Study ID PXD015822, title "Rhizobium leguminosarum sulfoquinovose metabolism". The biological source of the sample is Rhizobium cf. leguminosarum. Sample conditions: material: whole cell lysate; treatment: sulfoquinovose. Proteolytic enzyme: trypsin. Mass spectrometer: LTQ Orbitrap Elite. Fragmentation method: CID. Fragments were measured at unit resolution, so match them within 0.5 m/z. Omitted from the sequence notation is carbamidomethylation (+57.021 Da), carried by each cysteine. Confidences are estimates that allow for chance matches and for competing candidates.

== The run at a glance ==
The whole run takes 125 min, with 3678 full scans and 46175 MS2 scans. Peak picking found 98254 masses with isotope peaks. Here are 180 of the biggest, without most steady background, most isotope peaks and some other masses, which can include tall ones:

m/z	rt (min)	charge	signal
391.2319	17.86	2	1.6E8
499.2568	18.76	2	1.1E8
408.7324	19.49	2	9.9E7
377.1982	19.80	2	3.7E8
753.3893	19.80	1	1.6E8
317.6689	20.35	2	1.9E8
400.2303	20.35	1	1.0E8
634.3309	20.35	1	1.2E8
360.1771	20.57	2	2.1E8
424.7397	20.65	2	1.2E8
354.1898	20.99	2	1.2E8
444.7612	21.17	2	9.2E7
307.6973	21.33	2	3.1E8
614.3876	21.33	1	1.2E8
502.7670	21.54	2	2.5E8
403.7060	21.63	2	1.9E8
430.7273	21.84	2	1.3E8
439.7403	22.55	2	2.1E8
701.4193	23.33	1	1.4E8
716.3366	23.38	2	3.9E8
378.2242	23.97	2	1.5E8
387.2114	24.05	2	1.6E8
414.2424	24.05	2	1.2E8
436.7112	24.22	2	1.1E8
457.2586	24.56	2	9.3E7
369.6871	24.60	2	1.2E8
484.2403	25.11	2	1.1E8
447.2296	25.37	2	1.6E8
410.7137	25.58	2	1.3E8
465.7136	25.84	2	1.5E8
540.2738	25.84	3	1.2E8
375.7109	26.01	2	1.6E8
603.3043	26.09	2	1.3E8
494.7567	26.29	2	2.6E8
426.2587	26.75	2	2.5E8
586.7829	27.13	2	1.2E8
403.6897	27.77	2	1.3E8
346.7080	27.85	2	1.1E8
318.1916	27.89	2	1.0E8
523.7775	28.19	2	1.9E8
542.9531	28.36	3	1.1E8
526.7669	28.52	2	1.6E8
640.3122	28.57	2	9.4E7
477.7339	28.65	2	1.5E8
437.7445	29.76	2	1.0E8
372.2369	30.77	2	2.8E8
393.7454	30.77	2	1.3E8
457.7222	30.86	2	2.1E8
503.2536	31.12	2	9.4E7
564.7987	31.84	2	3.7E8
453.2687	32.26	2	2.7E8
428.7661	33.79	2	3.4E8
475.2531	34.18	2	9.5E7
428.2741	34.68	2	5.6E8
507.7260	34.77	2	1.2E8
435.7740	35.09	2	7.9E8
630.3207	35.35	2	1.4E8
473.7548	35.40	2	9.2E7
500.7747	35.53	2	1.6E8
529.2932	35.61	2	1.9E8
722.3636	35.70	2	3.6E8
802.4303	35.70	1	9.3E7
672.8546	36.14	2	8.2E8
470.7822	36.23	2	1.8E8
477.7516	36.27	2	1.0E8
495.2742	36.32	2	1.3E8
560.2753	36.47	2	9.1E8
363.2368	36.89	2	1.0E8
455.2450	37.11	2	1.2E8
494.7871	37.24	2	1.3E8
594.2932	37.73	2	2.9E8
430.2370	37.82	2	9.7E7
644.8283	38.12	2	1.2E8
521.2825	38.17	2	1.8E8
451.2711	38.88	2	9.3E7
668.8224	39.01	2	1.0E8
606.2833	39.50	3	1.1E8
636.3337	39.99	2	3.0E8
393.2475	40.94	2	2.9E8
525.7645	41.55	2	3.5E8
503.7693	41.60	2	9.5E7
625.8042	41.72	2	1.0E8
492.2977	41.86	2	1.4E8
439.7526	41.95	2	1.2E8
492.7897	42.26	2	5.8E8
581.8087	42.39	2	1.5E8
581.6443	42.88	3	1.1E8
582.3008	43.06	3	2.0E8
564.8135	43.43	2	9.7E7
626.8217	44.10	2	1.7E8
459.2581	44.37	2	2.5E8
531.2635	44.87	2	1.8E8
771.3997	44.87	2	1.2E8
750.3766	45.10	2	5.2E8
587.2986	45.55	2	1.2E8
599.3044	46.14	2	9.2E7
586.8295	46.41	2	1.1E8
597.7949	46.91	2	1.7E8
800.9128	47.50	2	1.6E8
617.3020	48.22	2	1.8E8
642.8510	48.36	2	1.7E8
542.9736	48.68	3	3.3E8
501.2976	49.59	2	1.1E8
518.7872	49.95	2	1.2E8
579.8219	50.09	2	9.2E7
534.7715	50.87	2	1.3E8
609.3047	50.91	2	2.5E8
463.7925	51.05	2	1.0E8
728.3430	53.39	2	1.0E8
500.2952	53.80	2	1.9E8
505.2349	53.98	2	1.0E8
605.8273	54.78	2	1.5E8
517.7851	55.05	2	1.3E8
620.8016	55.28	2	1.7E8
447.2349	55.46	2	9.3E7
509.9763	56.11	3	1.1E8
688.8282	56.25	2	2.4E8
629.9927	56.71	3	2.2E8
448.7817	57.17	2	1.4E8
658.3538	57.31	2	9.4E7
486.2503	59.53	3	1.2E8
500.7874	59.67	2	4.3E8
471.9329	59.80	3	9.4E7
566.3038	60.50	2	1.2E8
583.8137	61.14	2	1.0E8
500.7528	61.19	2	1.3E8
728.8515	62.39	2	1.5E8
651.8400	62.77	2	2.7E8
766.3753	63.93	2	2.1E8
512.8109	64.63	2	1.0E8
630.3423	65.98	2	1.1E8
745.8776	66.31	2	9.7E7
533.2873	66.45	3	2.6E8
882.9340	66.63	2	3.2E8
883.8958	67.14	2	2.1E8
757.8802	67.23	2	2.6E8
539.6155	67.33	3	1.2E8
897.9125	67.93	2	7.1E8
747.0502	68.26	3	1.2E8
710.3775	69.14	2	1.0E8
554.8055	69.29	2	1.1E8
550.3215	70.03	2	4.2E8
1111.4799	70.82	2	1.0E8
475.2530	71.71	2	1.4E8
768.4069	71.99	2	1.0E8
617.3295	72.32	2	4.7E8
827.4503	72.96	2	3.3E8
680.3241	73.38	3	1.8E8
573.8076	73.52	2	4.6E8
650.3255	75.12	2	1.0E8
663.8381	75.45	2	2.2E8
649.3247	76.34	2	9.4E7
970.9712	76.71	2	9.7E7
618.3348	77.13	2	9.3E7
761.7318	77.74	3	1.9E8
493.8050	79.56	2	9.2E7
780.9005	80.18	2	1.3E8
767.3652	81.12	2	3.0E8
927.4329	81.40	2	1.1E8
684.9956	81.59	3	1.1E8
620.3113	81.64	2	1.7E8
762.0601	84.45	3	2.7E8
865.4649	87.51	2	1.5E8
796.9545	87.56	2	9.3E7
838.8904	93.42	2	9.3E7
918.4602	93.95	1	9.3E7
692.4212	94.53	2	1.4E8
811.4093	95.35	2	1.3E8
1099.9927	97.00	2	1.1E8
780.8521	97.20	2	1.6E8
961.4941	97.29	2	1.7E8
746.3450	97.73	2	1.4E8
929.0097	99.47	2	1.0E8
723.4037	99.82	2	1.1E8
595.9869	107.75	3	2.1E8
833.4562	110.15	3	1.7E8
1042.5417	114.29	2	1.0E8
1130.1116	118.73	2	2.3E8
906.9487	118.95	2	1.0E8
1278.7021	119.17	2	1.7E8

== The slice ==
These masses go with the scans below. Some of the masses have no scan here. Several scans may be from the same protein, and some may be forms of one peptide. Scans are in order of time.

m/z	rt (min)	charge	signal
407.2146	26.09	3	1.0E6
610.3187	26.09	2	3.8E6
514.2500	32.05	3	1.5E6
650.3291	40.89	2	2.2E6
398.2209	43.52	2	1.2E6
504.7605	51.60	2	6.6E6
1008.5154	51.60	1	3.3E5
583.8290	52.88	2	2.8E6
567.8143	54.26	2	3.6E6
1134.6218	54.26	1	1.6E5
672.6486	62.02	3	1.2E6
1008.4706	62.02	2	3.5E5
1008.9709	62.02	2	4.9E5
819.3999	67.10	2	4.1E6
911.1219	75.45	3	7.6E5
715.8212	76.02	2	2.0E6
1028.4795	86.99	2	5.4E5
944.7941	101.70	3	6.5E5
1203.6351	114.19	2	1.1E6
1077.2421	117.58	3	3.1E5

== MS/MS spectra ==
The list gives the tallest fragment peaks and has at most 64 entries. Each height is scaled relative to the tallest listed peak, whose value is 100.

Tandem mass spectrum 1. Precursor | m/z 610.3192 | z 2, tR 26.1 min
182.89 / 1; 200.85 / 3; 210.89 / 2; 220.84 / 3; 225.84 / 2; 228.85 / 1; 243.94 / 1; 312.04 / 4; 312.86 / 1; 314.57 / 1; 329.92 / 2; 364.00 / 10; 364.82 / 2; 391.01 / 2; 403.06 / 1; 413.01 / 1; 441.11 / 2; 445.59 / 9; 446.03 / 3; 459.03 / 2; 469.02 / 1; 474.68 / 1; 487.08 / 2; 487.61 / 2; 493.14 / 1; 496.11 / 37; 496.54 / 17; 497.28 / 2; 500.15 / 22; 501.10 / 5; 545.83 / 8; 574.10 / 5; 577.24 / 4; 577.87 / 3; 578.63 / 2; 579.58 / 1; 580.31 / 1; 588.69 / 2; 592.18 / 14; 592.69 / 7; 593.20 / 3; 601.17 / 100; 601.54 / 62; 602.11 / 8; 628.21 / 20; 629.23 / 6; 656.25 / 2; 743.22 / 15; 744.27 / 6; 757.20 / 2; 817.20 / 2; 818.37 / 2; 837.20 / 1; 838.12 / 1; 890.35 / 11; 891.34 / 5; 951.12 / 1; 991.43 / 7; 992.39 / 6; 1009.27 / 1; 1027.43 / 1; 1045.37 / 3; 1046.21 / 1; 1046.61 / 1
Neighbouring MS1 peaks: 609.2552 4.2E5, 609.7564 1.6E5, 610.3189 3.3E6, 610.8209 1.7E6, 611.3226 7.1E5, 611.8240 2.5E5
Top candidate: EVTFDKPVER, probability 98%
Fragment matches: [(312.04, "b3-H2O"), (329.92, "b3"), (445.59, "y7++"), (459.03, "b4-H2O"), (496.11, "y8++"), (500.15, "y4"), (501.10, "y4 M+1"), (545.83, "y9++"), (574.10, "b5-H2O"), (592.18, "b5"), (601.17, "precursor-H2O++"), (628.21, "y5"), (629.23, "y5 M+1"), (743.22, "y6"), (744.27, "y6 M+1"), (817.20, "b7"), (890.35, "y7"), (891.34, "y7 M+1"), (991.43, "y8"), (992.39, "y8 M+1"), (1045.37, "b9"), (1046.21, "b9 M+1")]

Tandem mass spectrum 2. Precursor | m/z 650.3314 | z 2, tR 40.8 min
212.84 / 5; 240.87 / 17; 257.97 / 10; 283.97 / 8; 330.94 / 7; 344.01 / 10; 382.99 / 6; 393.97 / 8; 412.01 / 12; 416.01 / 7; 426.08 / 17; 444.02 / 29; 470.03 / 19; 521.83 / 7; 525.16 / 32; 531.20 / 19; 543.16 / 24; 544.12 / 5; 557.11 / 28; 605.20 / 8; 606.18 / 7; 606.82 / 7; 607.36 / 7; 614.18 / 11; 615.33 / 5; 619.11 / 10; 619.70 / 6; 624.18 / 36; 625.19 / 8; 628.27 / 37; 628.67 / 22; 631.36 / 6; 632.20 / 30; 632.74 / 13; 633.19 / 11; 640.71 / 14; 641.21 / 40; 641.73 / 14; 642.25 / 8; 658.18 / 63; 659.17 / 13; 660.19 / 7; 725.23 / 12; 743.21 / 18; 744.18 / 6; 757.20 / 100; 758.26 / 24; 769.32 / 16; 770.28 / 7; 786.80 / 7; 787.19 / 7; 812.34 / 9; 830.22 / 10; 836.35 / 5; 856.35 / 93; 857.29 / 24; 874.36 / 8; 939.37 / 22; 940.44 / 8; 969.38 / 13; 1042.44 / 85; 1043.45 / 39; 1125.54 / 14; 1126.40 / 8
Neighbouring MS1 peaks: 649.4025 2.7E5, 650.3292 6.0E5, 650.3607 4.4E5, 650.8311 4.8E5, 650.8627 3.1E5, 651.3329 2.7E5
Top candidate: GTGDIVVTSSVAGH, probability 99%
Fragment matches: [(212.84, "y2"), (283.97, "y3"), (330.94, "b4"), (382.99, "y4"), (416.01, "a5"), (426.08, "b5-H2O"), (444.02, "b5"), (470.03, "y5"), (525.16, "b6-H2O"), (543.16, "b6"), (544.12, "b6 M+1"), (557.11, "y6"), (614.18, "a7"), (624.18, "b7-H2O"), (641.21, "precursor-H2O++"), (658.18, "y7"), (659.17, "y7 M+1"), (725.23, "b8-H2O"), (743.21, "b8"), (744.18, "b8 M+1"), (757.20, "y8"), (758.26, "y8 M+1"), (812.34, "b9-H2O"), (830.22, "b9"), (856.35, "y9"), (857.29, "y9 M+1"), (969.38, "y10")]

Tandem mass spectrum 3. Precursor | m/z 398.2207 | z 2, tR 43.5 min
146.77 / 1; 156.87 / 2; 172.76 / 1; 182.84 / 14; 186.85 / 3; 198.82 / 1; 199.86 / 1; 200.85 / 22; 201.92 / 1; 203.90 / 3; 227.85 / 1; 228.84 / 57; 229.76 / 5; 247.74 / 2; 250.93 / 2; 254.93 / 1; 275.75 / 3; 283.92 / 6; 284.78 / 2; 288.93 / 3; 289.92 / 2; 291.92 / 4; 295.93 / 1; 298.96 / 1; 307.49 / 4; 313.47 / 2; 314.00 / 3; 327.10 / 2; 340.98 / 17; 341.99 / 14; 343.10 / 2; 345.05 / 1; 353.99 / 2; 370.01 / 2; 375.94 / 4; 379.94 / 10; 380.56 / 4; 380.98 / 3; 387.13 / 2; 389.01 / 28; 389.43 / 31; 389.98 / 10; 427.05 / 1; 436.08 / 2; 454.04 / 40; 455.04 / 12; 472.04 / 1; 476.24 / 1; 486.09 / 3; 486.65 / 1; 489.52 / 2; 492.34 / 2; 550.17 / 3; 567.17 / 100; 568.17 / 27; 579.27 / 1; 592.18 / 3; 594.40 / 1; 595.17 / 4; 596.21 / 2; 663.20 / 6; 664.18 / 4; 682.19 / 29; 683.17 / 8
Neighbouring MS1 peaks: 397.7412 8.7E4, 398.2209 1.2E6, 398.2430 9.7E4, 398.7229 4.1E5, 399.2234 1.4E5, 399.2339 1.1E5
Top candidate: LDILHAN, probability 99%
Fragment matches: [(186.85, "y2-NH3"), (200.85, "a2"), (203.90, "y2"), (228.84, "b2"), (314.00, "a3"), (340.98, "y3"), (389.43, "precursor-H2O++"), (436.08, "y4-H2O"), (454.04, "y4"), (550.17, "y5-NH3"), (567.17, "y5"), (568.17, "y5 M+1"), (592.18, "b5"), (663.20, "b6"), (682.19, "y6"), (683.17, "y6 M+1")]

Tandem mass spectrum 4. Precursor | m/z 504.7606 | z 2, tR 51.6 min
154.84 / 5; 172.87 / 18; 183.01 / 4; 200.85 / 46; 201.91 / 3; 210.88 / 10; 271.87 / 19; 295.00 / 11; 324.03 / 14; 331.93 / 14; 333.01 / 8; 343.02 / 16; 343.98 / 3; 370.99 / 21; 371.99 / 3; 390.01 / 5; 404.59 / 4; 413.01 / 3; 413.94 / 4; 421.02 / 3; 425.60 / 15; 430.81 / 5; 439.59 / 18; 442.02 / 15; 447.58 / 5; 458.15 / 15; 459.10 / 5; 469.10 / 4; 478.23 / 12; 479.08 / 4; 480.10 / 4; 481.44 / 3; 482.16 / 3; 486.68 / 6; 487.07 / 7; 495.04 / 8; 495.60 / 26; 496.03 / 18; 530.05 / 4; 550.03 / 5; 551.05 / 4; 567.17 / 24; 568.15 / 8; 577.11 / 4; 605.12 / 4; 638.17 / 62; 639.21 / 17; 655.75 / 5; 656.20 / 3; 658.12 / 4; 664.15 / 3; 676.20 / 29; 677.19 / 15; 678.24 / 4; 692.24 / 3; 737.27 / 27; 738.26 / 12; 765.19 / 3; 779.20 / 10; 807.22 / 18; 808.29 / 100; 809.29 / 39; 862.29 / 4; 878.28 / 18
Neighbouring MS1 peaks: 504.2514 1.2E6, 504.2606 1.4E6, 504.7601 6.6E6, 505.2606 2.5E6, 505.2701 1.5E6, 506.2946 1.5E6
Top candidate: AEAVAAYWK, probability 90%; AEAVASFWK, probability 10%
More than one peptide fits the precursor and some of the fragments.
Fragment matches under the best match: [(172.87, "a2"), (183.01, "b2-H2O"), (200.85, "b2"), (271.87, "b3"), (333.01, "y2"), (343.02, "a4"), (370.99, "b4"), (371.99, "b4 M+1"), (404.59, "y7++"), (442.02, "b5"), (469.10, "y8++"), (495.04, "b6-H2O"), (495.60, "precursor-H2O++"), (550.03, "y4-NH3"), (567.17, "y4"), (568.15, "y4 M+1"), (638.17, "y5"), (639.21, "y5 M+1"), (658.12, "b7-H2O"), (676.20, "b7"), (677.19, "b7 M+1"), (737.27, "y6"), (738.26, "y6 M+1"), (808.29, "y7"), (809.29, "y7 M+1"), (862.29, "b8")]

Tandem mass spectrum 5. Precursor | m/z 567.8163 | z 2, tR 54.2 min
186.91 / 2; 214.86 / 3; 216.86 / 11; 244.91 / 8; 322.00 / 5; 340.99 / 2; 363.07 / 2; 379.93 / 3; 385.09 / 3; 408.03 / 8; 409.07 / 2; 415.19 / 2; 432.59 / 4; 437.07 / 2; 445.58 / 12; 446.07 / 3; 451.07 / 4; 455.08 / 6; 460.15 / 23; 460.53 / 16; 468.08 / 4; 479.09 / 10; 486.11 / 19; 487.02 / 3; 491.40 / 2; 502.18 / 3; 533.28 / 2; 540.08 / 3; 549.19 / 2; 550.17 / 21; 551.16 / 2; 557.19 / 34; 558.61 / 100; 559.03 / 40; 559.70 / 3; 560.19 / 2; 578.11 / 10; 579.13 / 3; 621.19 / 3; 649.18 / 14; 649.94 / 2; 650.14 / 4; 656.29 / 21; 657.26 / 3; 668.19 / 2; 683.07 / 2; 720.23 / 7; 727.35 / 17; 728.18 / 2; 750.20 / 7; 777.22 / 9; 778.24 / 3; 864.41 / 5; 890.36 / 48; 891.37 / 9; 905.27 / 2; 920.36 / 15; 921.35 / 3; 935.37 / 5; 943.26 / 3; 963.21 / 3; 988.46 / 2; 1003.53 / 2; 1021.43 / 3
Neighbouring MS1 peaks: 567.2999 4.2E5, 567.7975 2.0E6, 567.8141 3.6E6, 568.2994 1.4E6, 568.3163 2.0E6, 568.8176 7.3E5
Top candidate: MLYAVAPIEK, probability 99%
Fragment matches: [(216.86, "a2"), (244.91, "b2"), (408.03, "b3"), (409.07, "b3 M+1"), (445.58, "y8++"), (451.07, "a4"), (468.08, "y4-H2O"), (479.09, "b4"), (486.11, "y4"), (487.02, "y4 M+1"), (502.18, "y9++"), (540.08, "y5-NH3"), (550.17, "a5"), (557.19, "y5"), (558.61, "precursor-H2O++"), (578.11, "b5"), (579.13, "b5 M+1"), (621.19, "a6"), (649.18, "b6"), (656.29, "y6"), (657.26, "y6 M+1"), (727.35, "y7"), (890.36, "y8"), (891.37, "y8 M+1"), (988.46, "b9"), (1003.53, "y9")]

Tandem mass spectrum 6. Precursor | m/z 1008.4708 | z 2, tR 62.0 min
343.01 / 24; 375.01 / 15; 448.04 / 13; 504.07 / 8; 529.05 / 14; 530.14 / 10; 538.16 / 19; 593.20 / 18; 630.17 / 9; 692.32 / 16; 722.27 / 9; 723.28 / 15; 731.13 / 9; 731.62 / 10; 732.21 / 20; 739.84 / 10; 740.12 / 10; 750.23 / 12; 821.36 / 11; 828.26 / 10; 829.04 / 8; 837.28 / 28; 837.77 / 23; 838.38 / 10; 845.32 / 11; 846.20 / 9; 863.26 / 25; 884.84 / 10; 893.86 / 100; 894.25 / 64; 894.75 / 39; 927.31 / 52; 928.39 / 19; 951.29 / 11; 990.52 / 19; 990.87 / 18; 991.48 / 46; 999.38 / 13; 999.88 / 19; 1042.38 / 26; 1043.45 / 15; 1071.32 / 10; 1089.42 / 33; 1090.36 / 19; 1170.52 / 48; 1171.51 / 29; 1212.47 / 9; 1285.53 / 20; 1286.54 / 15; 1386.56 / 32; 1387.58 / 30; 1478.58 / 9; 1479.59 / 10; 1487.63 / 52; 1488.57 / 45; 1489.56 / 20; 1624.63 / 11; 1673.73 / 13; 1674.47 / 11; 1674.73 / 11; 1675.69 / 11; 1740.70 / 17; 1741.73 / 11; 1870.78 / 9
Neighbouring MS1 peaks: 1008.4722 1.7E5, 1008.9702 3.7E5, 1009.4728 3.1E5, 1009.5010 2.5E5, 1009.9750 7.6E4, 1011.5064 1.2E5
Top candidate: NDLWTTDKDGFNAYVEK, probability 99%
Fragment matches: [(343.01, "b3"), (375.01, "y3"), (529.05, "b4"), (538.16, "y4"), (630.17, "b5"), (723.28, "y6"), (731.13, "b6"), (739.84, "b13++"), (821.36, "b14++"), (828.26, "b7-H2O"), (837.28, "y14++"), (893.86, "y15++"), (927.31, "y8"), (928.39, "y8 M+1"), (951.29, "y16++"), (999.38, "precursor-H2O++"), (1042.38, "y9"), (1043.45, "y9 M+1"), (1071.32, "b9-H2O"), (1089.42, "b9"), (1090.36, "b9 M+1"), (1170.52, "y10"), (1171.51, "y10 M+1"), (1285.53, "y11"), (1286.54, "y11 M+1"), (1386.56, "y12"), (1387.58, "y12 M+1"), (1478.58, "b13"), (1479.59, "b13 M+1"), (1487.63, "y13"), (1488.57, "y13 M+1"), (1624.63, "b14-NH3"), (1673.73, "y14"), (1740.70, "b15"), (1741.73, "b15 M+1")]

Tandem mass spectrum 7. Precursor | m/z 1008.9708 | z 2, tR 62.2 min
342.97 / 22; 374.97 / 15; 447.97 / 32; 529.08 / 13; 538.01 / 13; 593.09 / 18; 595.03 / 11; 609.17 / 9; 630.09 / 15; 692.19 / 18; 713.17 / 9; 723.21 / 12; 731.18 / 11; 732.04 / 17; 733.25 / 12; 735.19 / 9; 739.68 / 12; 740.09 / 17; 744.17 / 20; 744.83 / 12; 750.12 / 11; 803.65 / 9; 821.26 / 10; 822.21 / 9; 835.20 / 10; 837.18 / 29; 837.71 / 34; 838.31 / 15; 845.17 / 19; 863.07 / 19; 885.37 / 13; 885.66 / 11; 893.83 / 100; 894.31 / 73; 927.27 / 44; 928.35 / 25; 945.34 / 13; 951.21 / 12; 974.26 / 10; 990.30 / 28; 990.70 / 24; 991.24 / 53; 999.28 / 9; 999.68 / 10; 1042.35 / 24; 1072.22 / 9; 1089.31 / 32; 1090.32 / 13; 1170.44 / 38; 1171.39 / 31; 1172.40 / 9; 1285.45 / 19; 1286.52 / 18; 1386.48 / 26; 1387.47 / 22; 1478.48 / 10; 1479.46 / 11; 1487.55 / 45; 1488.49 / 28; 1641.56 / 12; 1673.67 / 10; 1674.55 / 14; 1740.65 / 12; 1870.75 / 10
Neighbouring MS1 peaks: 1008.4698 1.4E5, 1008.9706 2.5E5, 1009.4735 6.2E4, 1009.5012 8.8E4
Top candidate: NDLWTTDKDGFNAYVEK as its M+1 isotope, probability 99%
Fragment matches: [(342.97, "b3"), (374.97, "y3"), (529.08, "b4"), (538.01, "y4"), (609.17, "y5"), (630.09, "b5"), (713.17, "b6-H2O"), (723.21, "y6"), (731.18, "b6"), (739.68, "b13++"), (744.17, "y13++"), (821.26, "b14++"), (837.71, "y14++"), (893.83, "y15++"), (927.27, "y8"), (928.35, "y8 M+1"), (951.21, "y16++"), (974.26, "b8"), (999.28, "precursor-H2O++"), (1042.35, "y9"), (1072.22, "b9-NH3"), (1089.31, "b9"), (1090.32, "b9 M+1"), (1170.44, "y10"), (1171.39, "y10 M+1"), (1285.45, "y11"), (1286.52, "y11 M+1"), (1386.48, "y12"), (1387.47, "y12 M+1"), (1478.48, "b13"), (1479.46, "b13 M+1"), (1487.55, "y13"), (1488.49, "y13 M+1"), (1641.56, "b14"), (1673.67, "y14"), (1740.65, "b15")]

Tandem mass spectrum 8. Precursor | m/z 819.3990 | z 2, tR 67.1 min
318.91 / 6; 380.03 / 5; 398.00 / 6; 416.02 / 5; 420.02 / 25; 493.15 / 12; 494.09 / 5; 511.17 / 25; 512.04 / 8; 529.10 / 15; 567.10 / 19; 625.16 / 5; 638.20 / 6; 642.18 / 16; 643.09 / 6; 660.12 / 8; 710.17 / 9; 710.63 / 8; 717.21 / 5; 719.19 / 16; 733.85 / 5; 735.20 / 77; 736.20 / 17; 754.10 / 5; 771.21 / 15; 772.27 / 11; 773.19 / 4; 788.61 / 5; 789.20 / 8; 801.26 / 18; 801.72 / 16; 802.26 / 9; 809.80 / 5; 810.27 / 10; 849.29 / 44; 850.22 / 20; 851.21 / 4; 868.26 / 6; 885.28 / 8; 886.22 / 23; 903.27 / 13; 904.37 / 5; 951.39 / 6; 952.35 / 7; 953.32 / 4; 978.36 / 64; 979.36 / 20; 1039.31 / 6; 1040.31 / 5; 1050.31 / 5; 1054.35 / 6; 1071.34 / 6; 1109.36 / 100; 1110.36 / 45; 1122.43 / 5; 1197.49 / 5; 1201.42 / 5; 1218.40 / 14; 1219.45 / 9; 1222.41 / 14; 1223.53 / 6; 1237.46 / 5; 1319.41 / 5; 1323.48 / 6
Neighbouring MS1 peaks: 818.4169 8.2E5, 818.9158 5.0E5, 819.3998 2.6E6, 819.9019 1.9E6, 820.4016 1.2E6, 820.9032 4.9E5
Top candidate: SLNTLMENPAFTGSR, probability 99%
Fragment matches: [(318.91, "y3"), (398.00, "b4-H2O"), (416.02, "b4"), (420.02, "y4"), (511.17, "b5-H2O"), (529.10, "b5"), (567.10, "y5"), (638.20, "y6"), (642.18, "b6-H2O"), (660.12, "b6"), (710.17, "y13-H2O++"), (717.21, "y7-H2O"), (719.19, "y13++"), (735.20, "y7"), (736.20, "y7 M+1"), (771.21, "b7-H2O"), (789.20, "b7"), (810.27, "precursor-H2O++"), (849.29, "y8"), (850.22, "y8 M+1"), (885.28, "b8-H2O"), (886.22, "b8-NH3"), (903.27, "b8"), (904.37, "b8 M+1"), (978.36, "y9"), (979.36, "y9 M+1"), (1054.35, "b10-NH3"), (1071.34, "b10"), (1109.36, "y10"), (1110.36, "y10 M+1"), (1201.42, "b11-NH3"), (1218.40, "b11"), (1219.45, "b11 M+1"), (1222.41, "y11"), (1223.53, "y11 M+1"), (1319.41, "b12"), (1323.48, "y12")]

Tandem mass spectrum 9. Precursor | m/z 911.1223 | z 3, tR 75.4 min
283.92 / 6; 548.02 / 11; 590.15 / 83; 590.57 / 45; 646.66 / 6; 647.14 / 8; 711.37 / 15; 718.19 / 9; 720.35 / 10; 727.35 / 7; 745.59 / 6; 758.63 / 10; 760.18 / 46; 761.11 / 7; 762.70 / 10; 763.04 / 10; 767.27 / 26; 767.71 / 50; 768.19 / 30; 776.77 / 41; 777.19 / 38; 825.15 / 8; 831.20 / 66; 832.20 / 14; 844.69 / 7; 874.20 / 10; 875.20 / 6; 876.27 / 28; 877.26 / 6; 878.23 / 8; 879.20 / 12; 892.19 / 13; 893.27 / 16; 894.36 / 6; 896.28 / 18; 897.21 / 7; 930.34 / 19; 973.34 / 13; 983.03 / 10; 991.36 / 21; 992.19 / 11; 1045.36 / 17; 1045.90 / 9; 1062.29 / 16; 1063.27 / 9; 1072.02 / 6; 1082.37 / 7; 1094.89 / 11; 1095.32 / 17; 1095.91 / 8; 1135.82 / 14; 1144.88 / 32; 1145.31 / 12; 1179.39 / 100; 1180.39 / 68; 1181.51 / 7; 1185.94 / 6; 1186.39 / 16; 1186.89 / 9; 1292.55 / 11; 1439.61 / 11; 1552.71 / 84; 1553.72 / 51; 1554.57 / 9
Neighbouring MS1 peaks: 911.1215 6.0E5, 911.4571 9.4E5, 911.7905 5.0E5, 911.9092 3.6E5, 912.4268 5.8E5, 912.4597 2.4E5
Top candidate: GTGDIVVTSSVAGHSAIPWEPVYSSSK, probability 90%
Fragment matches: [(590.15, "y10++"), (647.14, "y11++"), (711.37, "b16-H2O++"), (720.35, "b16++"), (767.27, "y7"), (776.77, "b17++"), (825.15, "b18++"), (878.23, "y8-H2O"), (892.19, "y26+++"), (896.28, "y8"), (897.21, "y8 M+1"), (983.03, "b20++"), (1045.36, "y20++"), (1072.02, "b22-H2O++"), (1082.37, "y9"), (1095.32, "y21++"), (1144.88, "y22++"), (1179.39, "y10"), (1180.39, "y10 M+1"), (1292.55, "y11"), (1439.61, "b16"), (1552.71, "b17"), (1553.72, "b17 M+1")]

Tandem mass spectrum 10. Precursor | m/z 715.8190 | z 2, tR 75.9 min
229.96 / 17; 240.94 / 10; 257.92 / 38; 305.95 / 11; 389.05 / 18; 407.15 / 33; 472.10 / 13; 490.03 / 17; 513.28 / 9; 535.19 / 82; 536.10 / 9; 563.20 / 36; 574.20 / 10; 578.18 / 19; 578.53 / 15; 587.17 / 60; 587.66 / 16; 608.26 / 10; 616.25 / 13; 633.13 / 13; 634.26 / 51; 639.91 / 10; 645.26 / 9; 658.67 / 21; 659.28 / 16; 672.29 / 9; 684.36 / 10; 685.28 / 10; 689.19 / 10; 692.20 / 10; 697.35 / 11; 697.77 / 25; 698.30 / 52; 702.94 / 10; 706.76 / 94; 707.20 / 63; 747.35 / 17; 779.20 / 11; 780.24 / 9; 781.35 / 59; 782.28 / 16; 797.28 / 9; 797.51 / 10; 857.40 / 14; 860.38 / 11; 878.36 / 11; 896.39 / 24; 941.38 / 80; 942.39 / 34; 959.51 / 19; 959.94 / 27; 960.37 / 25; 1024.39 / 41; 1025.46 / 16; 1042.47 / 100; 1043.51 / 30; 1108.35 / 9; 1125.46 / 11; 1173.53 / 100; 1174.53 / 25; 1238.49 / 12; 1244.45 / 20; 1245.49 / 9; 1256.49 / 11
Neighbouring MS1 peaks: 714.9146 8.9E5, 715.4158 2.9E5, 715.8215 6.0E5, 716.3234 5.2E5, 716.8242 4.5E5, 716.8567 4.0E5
Top candidate: WAMTCFVQTMR, probability 99%
Fragment matches: [(389.05, "b3"), (407.15, "y3"), (472.10, "b4-H2O"), (490.03, "b4"), (535.19, "y4"), (536.10, "y4 M+1"), (587.17, "y9++"), (616.25, "y5-H2O"), (634.26, "y5"), (706.76, "precursor-H2O++"), (779.20, "b6-H2O"), (781.35, "y6"), (782.28, "y6 M+1"), (797.28, "b6"), (878.36, "b7-H2O"), (896.39, "b7"), (941.38, "y7"), (942.39, "y7 M+1"), (1024.39, "b8"), (1025.46, "b8 M+1"), (1042.47, "y8"), (1043.51, "y8 M+1"), (1108.35, "b9-NH3"), (1125.46, "b9"), (1173.53, "y9"), (1174.53, "y9 M+1"), (1238.49, "b10-H2O"), (1244.45, "y10"), (1245.49, "y10 M+1"), (1256.49, "b10")]

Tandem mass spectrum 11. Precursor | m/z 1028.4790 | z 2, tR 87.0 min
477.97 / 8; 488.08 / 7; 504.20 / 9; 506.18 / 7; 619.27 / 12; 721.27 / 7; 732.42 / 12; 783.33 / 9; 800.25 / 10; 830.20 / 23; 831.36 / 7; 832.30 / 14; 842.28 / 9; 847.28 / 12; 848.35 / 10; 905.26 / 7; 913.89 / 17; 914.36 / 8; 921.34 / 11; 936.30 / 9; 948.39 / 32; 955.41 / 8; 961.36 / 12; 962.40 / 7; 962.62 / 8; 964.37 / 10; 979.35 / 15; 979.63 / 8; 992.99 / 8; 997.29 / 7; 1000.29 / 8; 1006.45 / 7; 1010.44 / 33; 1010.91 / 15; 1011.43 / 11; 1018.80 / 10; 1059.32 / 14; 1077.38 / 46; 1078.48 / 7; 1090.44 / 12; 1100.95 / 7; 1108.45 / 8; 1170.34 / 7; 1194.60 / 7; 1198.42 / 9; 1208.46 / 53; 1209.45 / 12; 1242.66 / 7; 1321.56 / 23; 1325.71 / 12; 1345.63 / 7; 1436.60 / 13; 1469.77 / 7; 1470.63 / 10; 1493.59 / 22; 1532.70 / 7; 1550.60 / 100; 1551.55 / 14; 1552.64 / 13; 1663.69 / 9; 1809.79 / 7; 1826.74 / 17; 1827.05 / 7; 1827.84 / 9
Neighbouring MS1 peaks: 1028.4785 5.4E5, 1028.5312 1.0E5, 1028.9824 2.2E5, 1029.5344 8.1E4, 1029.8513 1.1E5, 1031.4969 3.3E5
Top candidate: AGTYIGGDLMETDLDTIDR, probability 99%
Fragment matches: [(488.08, "b5-H2O"), (504.20, "y4"), (506.18, "b5"), (619.27, "y5"), (732.42, "y6"), (832.30, "y15++"), (847.28, "y7"), (848.35, "b9"), (913.89, "y16++"), (948.39, "y8"), (955.41, "y17-H2O++"), (961.36, "b10-H2O"), (962.40, "b10-H2O M+1"), (964.37, "y17++"), (979.35, "b10"), (992.99, "y18++"), (1059.32, "y9-H2O"), (1077.38, "y9"), (1078.48, "y9 M+1"), (1090.44, "b11-H2O"), (1108.45, "b11"), (1208.46, "y10"), (1321.56, "y11"), (1436.60, "y12"), (1493.59, "y13"), (1532.70, "y14-H2O"), (1550.60, "y14"), (1551.55, "y14 M+1"), (1552.64, "b15"), (1663.69, "y15"), (1809.79, "y16-NH3"), (1826.74, "y16")]

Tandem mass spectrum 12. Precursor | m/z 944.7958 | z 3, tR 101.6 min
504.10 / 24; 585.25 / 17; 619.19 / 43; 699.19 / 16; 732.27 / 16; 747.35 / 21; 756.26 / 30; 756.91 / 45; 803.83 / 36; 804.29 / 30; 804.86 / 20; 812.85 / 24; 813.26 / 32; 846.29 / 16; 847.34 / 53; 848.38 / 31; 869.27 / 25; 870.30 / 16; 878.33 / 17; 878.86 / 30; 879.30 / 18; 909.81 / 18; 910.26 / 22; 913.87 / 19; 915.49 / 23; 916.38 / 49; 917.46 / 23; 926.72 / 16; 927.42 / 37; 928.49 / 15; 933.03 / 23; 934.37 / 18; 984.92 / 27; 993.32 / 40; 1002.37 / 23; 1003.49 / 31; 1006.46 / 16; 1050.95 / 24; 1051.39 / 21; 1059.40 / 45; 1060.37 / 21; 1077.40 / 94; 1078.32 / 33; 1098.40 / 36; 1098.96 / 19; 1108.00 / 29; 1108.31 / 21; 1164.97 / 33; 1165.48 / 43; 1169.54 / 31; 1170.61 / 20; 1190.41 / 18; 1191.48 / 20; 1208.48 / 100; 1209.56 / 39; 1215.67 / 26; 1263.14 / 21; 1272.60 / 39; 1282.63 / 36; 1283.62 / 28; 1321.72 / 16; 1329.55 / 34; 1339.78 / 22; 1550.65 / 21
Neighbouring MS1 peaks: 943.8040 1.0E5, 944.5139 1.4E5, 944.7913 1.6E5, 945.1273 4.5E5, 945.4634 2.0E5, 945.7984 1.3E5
Relative to scan 11, the neutral mass is about 776.42 Da heavier. Shared peaks include that scan's y5, y6, y7, y9, y10, y14 and y16++. Moved by the same mass: that scan's b5 to 1282.63 (b12 here).
Top candidate: LDILHANAGTYIGGDLMETDLDTIDR, probability 99%
Fragment matches: [(504.10, "y4 or b10++"), (585.25, "b11++"), (619.19, "y5"), (699.19, "b14++"), (732.27, "y6"), (747.35, "y13++ or b15-H2O++"), (756.26, "b15++"), (803.83, "b16-H2O++"), (813.26, "b16++"), (847.34, "y7"), (878.86, "b17++"), (913.87, "y16++"), (934.37, "b18-NH3++ or b18-H2O++"), (993.32, "b19++ or y18++"), (1006.46, "b10"), (1050.95, "b20++"), (1077.40, "y9"), (1078.32, "y9 M+1"), (1098.96, "b21-NH3++ or b21-H2O++"), (1108.00, "b21++"), (1165.48, "b22++"), (1169.54, "b11"), (1170.61, "b11 M+1"), (1191.48, "y10-NH3"), (1208.48, "y10"), (1209.56, "y10 M+1"), (1215.67, "b23++"), (1263.14, "b24-H2O++"), (1272.60, "b24++"), (1282.63, "b12"), (1283.62, "b12 M+1"), (1329.55, "b25++"), (1339.78, "b13"), (1550.65, "y14")]

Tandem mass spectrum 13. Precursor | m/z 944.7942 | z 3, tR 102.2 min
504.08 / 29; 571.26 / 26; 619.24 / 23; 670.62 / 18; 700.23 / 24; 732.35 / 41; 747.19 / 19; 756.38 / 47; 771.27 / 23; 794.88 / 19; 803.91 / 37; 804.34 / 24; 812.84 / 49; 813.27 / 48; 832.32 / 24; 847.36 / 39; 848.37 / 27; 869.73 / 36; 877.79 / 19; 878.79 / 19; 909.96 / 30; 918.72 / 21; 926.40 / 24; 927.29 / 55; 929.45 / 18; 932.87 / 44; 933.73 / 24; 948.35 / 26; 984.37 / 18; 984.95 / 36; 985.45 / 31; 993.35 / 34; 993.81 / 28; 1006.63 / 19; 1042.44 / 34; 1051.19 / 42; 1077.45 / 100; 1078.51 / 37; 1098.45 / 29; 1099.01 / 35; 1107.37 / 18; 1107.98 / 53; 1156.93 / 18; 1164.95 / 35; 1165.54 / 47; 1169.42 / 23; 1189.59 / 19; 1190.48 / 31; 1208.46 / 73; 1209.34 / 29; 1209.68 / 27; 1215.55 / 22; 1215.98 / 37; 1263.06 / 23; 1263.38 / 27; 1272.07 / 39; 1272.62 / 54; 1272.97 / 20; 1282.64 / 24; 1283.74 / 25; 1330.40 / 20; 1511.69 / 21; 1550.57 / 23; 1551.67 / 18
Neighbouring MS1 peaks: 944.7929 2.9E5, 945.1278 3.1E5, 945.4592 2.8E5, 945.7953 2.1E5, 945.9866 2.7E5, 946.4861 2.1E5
The same precursor as scan 12. The peaks in common include that scan's b23++, b24++, y5, y6, y7, y9, y10 and y14.
Top candidate: LDILHANAGTYIGGDLMETDLDTIDR, probability 99%
Fragment matches: [(504.08, "y4 or b10++"), (619.24, "y5"), (670.62, "b13++"), (732.35, "y6"), (747.19, "y13++ or b15-H2O++"), (756.38, "b15++"), (812.84, "b16++"), (832.32, "y15++"), (847.36, "y7"), (878.79, "b17++"), (948.35, "y8"), (993.81, "b19++"), (1006.63, "b10"), (1051.19, "b20++"), (1077.45, "y9"), (1078.51, "y9 M+1"), (1098.45, "b21-H2O++"), (1107.98, "b21++"), (1165.54, "b22++"), (1169.42, "b11"), (1189.59, "y22++"), (1208.46, "y10"), (1209.34, "y10 M+1"), (1215.98, "b23++"), (1263.06, "b24-H2O++"), (1272.62, "b24++"), (1282.64, "b12"), (1511.69, "b15"), (1550.57, "y14"), (1551.67, "y14 M+1")]

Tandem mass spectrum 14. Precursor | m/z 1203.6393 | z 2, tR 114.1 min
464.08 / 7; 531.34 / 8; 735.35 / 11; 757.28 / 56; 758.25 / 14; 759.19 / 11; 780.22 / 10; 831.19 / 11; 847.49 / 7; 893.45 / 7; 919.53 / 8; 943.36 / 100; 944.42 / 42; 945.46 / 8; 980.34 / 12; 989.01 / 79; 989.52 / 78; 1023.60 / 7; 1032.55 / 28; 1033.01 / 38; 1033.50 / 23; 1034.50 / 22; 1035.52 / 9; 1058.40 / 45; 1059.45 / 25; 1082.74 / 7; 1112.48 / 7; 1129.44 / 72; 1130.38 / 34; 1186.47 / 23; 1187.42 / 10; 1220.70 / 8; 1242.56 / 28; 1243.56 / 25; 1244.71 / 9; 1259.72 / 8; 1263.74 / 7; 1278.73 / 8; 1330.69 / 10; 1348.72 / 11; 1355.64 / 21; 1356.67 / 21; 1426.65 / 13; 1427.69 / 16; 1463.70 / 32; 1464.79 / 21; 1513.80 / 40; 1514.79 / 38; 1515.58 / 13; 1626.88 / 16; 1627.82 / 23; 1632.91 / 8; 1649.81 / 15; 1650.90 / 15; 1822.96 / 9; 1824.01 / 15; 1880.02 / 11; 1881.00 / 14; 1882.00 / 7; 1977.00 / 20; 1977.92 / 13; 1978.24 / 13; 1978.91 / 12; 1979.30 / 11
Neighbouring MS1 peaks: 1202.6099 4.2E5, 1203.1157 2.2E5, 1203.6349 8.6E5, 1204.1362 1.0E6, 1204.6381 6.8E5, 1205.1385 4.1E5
Top candidate: VGSVSPGPVISALLADWPEENLR, probability 99%
Fragment matches: [(531.34, "y4"), (757.28, "y6"), (758.25, "y6 M+1"), (780.22, "b9"), (893.45, "b10"), (943.36, "y7"), (944.42, "y7 M+1"), (989.01, "y18++"), (1033.01, "y19++"), (1058.40, "y8"), (1059.45, "y8 M+1"), (1112.48, "y9-NH3"), (1129.44, "y9"), (1130.38, "y9 M+1"), (1242.56, "y10"), (1243.56, "y10 M+1"), (1259.72, "b14-H2O"), (1330.69, "b15-H2O"), (1348.72, "b15"), (1355.64, "y11"), (1356.67, "y11 M+1"), (1426.65, "y12"), (1463.70, "b16"), (1464.79, "b16 M+1"), (1513.80, "y13"), (1514.79, "y13 M+1"), (1626.88, "y14"), (1632.91, "b17-NH3"), (1649.81, "b17"), (1650.90, "b17 M+1"), (1822.96, "y16"), (1880.02, "y17"), (1881.00, "y17 M+1"), (1977.00, "y18"), (1977.92, "y18 M+1")]

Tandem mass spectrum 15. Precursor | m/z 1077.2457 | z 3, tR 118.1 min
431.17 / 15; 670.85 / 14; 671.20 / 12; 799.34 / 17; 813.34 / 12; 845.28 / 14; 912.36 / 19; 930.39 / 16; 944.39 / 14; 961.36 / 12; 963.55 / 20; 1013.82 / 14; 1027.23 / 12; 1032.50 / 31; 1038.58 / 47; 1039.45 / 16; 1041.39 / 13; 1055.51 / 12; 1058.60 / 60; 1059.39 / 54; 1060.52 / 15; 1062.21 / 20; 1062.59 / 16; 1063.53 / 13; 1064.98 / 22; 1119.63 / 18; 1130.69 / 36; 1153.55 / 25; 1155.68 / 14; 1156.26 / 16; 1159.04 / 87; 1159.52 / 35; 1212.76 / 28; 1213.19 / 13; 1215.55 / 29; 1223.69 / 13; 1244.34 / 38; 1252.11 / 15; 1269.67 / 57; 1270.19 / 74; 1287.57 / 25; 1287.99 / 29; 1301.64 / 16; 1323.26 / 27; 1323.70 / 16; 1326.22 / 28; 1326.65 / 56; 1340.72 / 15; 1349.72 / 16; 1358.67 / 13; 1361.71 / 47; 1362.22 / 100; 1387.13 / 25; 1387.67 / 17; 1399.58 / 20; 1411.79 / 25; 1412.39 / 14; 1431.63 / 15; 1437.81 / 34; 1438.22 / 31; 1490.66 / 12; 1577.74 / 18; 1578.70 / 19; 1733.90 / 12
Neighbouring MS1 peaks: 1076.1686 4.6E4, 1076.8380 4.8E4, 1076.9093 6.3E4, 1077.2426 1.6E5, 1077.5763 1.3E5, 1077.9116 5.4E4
Top candidate: IAAVTGAASGIGLASTEAMLAAGATVVLVDRDEK as its M+1 isotope, probability 90%
Fragment matches: [(799.34, "b10"), (912.36, "b11"), (944.39, "y18++"), (1038.58, "y20++"), (1055.51, "y9-NH3"), (1119.63, "b26-H2O++"), (1130.69, "y22++"), (1153.55, "b14"), (1155.68, "y10-H2O"), (1159.04, "y23++"), (1212.76, "a15"), (1215.55, "y24++"), (1244.34, "y25++"), (1287.99, "y26++"), (1301.64, "y12"), (1323.26, "y27++"), (1349.72, "y28-H2O++"), (1358.67, "y28++"), (1387.13, "y29++"), (1437.81, "y30++")]

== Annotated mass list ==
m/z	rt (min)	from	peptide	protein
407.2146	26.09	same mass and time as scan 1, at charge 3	EVTFDKPVER	ABC transporter substrate-binding protein (A0A7Y2R985)
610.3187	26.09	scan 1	EVTFDKPVER	ABC transporter substrate-binding protein (A0A7Y2R985)
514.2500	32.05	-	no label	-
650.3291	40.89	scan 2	GTGDIVVTSSVAGH	D-tagatose-bisphosphate aldolase, class II, non-catalytic subunit (A0A4Q1UBA5)
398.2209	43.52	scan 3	LDILHAN	D-tagatose-bisphosphate aldolase, class II, non-catalytic subunit (A0A4Q1UBA5)
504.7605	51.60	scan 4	AEAVAAYWK	a variant or close relative of ABC transporter substrate-binding protein (A0A7Y2R985)
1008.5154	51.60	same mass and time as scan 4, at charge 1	AEAVAAYWK	a variant or close relative of ABC transporter substrate-binding protein (A0A7Y2R985)
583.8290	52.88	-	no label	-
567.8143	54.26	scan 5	MLYAVAPIEK	ABC transporter substrate-binding protein (A0A7Y2R985)
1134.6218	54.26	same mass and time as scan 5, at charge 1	MLYAVAPIEK	ABC transporter substrate-binding protein (A0A7Y2R985)
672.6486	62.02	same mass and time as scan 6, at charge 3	NDLWTTDKDGFNAYVEK	ABC transporter substrate-binding protein (A0A7Y2R985)
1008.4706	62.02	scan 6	NDLWTTDKDGFNAYVEK	ABC transporter substrate-binding protein (A0A7Y2R985)
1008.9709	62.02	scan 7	NDLWTTDKDGFNAYVEK as its M+1 isotope	ABC transporter substrate-binding protein (A0A7Y2R985)
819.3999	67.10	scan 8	SLNTLMENPAFTGSR	a variant or close relative of ABC transporter substrate-binding protein (A0A7Y2R985)
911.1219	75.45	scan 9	GTGDIVVTSSVAGHSAIPWEPVYSSSK	D-tagatose-bisphosphate aldolase, class II, non-catalytic subunit (A0A4Q1UBA5)
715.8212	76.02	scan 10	WAMTCFVQTMR	D-tagatose-bisphosphate aldolase, class II, non-catalytic subunit (A0A4Q1UBA5)
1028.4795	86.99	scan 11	AGTYIGGDLMETDLDTIDR	D-tagatose-bisphosphate aldolase, class II, non-catalytic subunit (A0A4Q1UBA5)
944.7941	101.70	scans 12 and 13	LDILHANAGTYIGGDLMETDLDTIDR	D-tagatose-bisphosphate aldolase, class II, non-catalytic subunit (A0A4Q1UBA5)
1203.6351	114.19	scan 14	VGSVSPGPVISALLADWPEENLR	D-tagatose-bisphosphate aldolase, class II, non-catalytic subunit (A0A4Q1UBA5)
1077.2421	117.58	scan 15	IAAVTGAASGIGLASTEAMLAAGATVVLVDRDEK as its M+1 isotope	D-tagatose-bisphosphate aldolase, class II, non-catalytic subunit (A0A4Q1UBA5)

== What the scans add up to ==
- Scans 1, 4, 5, 6, 7 and 8: 5 peptides of ABC transporter substrate-binding protein (HLI17_26095, A0A7Y2R985, Rhizobium laguerreae) or of its close relatives.
- Scans 2, 3, 9, 10, 11, 12, 13, 14 and 15: 8 peptides of D-tagatose-bisphosphate aldolase, class II, non-catalytic subunit (B5P46_05850, A0A4Q1UBA5, Rhizobium leguminosarum). These scans cover residues 444-477, 517-542, 566-603 and 613-635 of its 677 residues.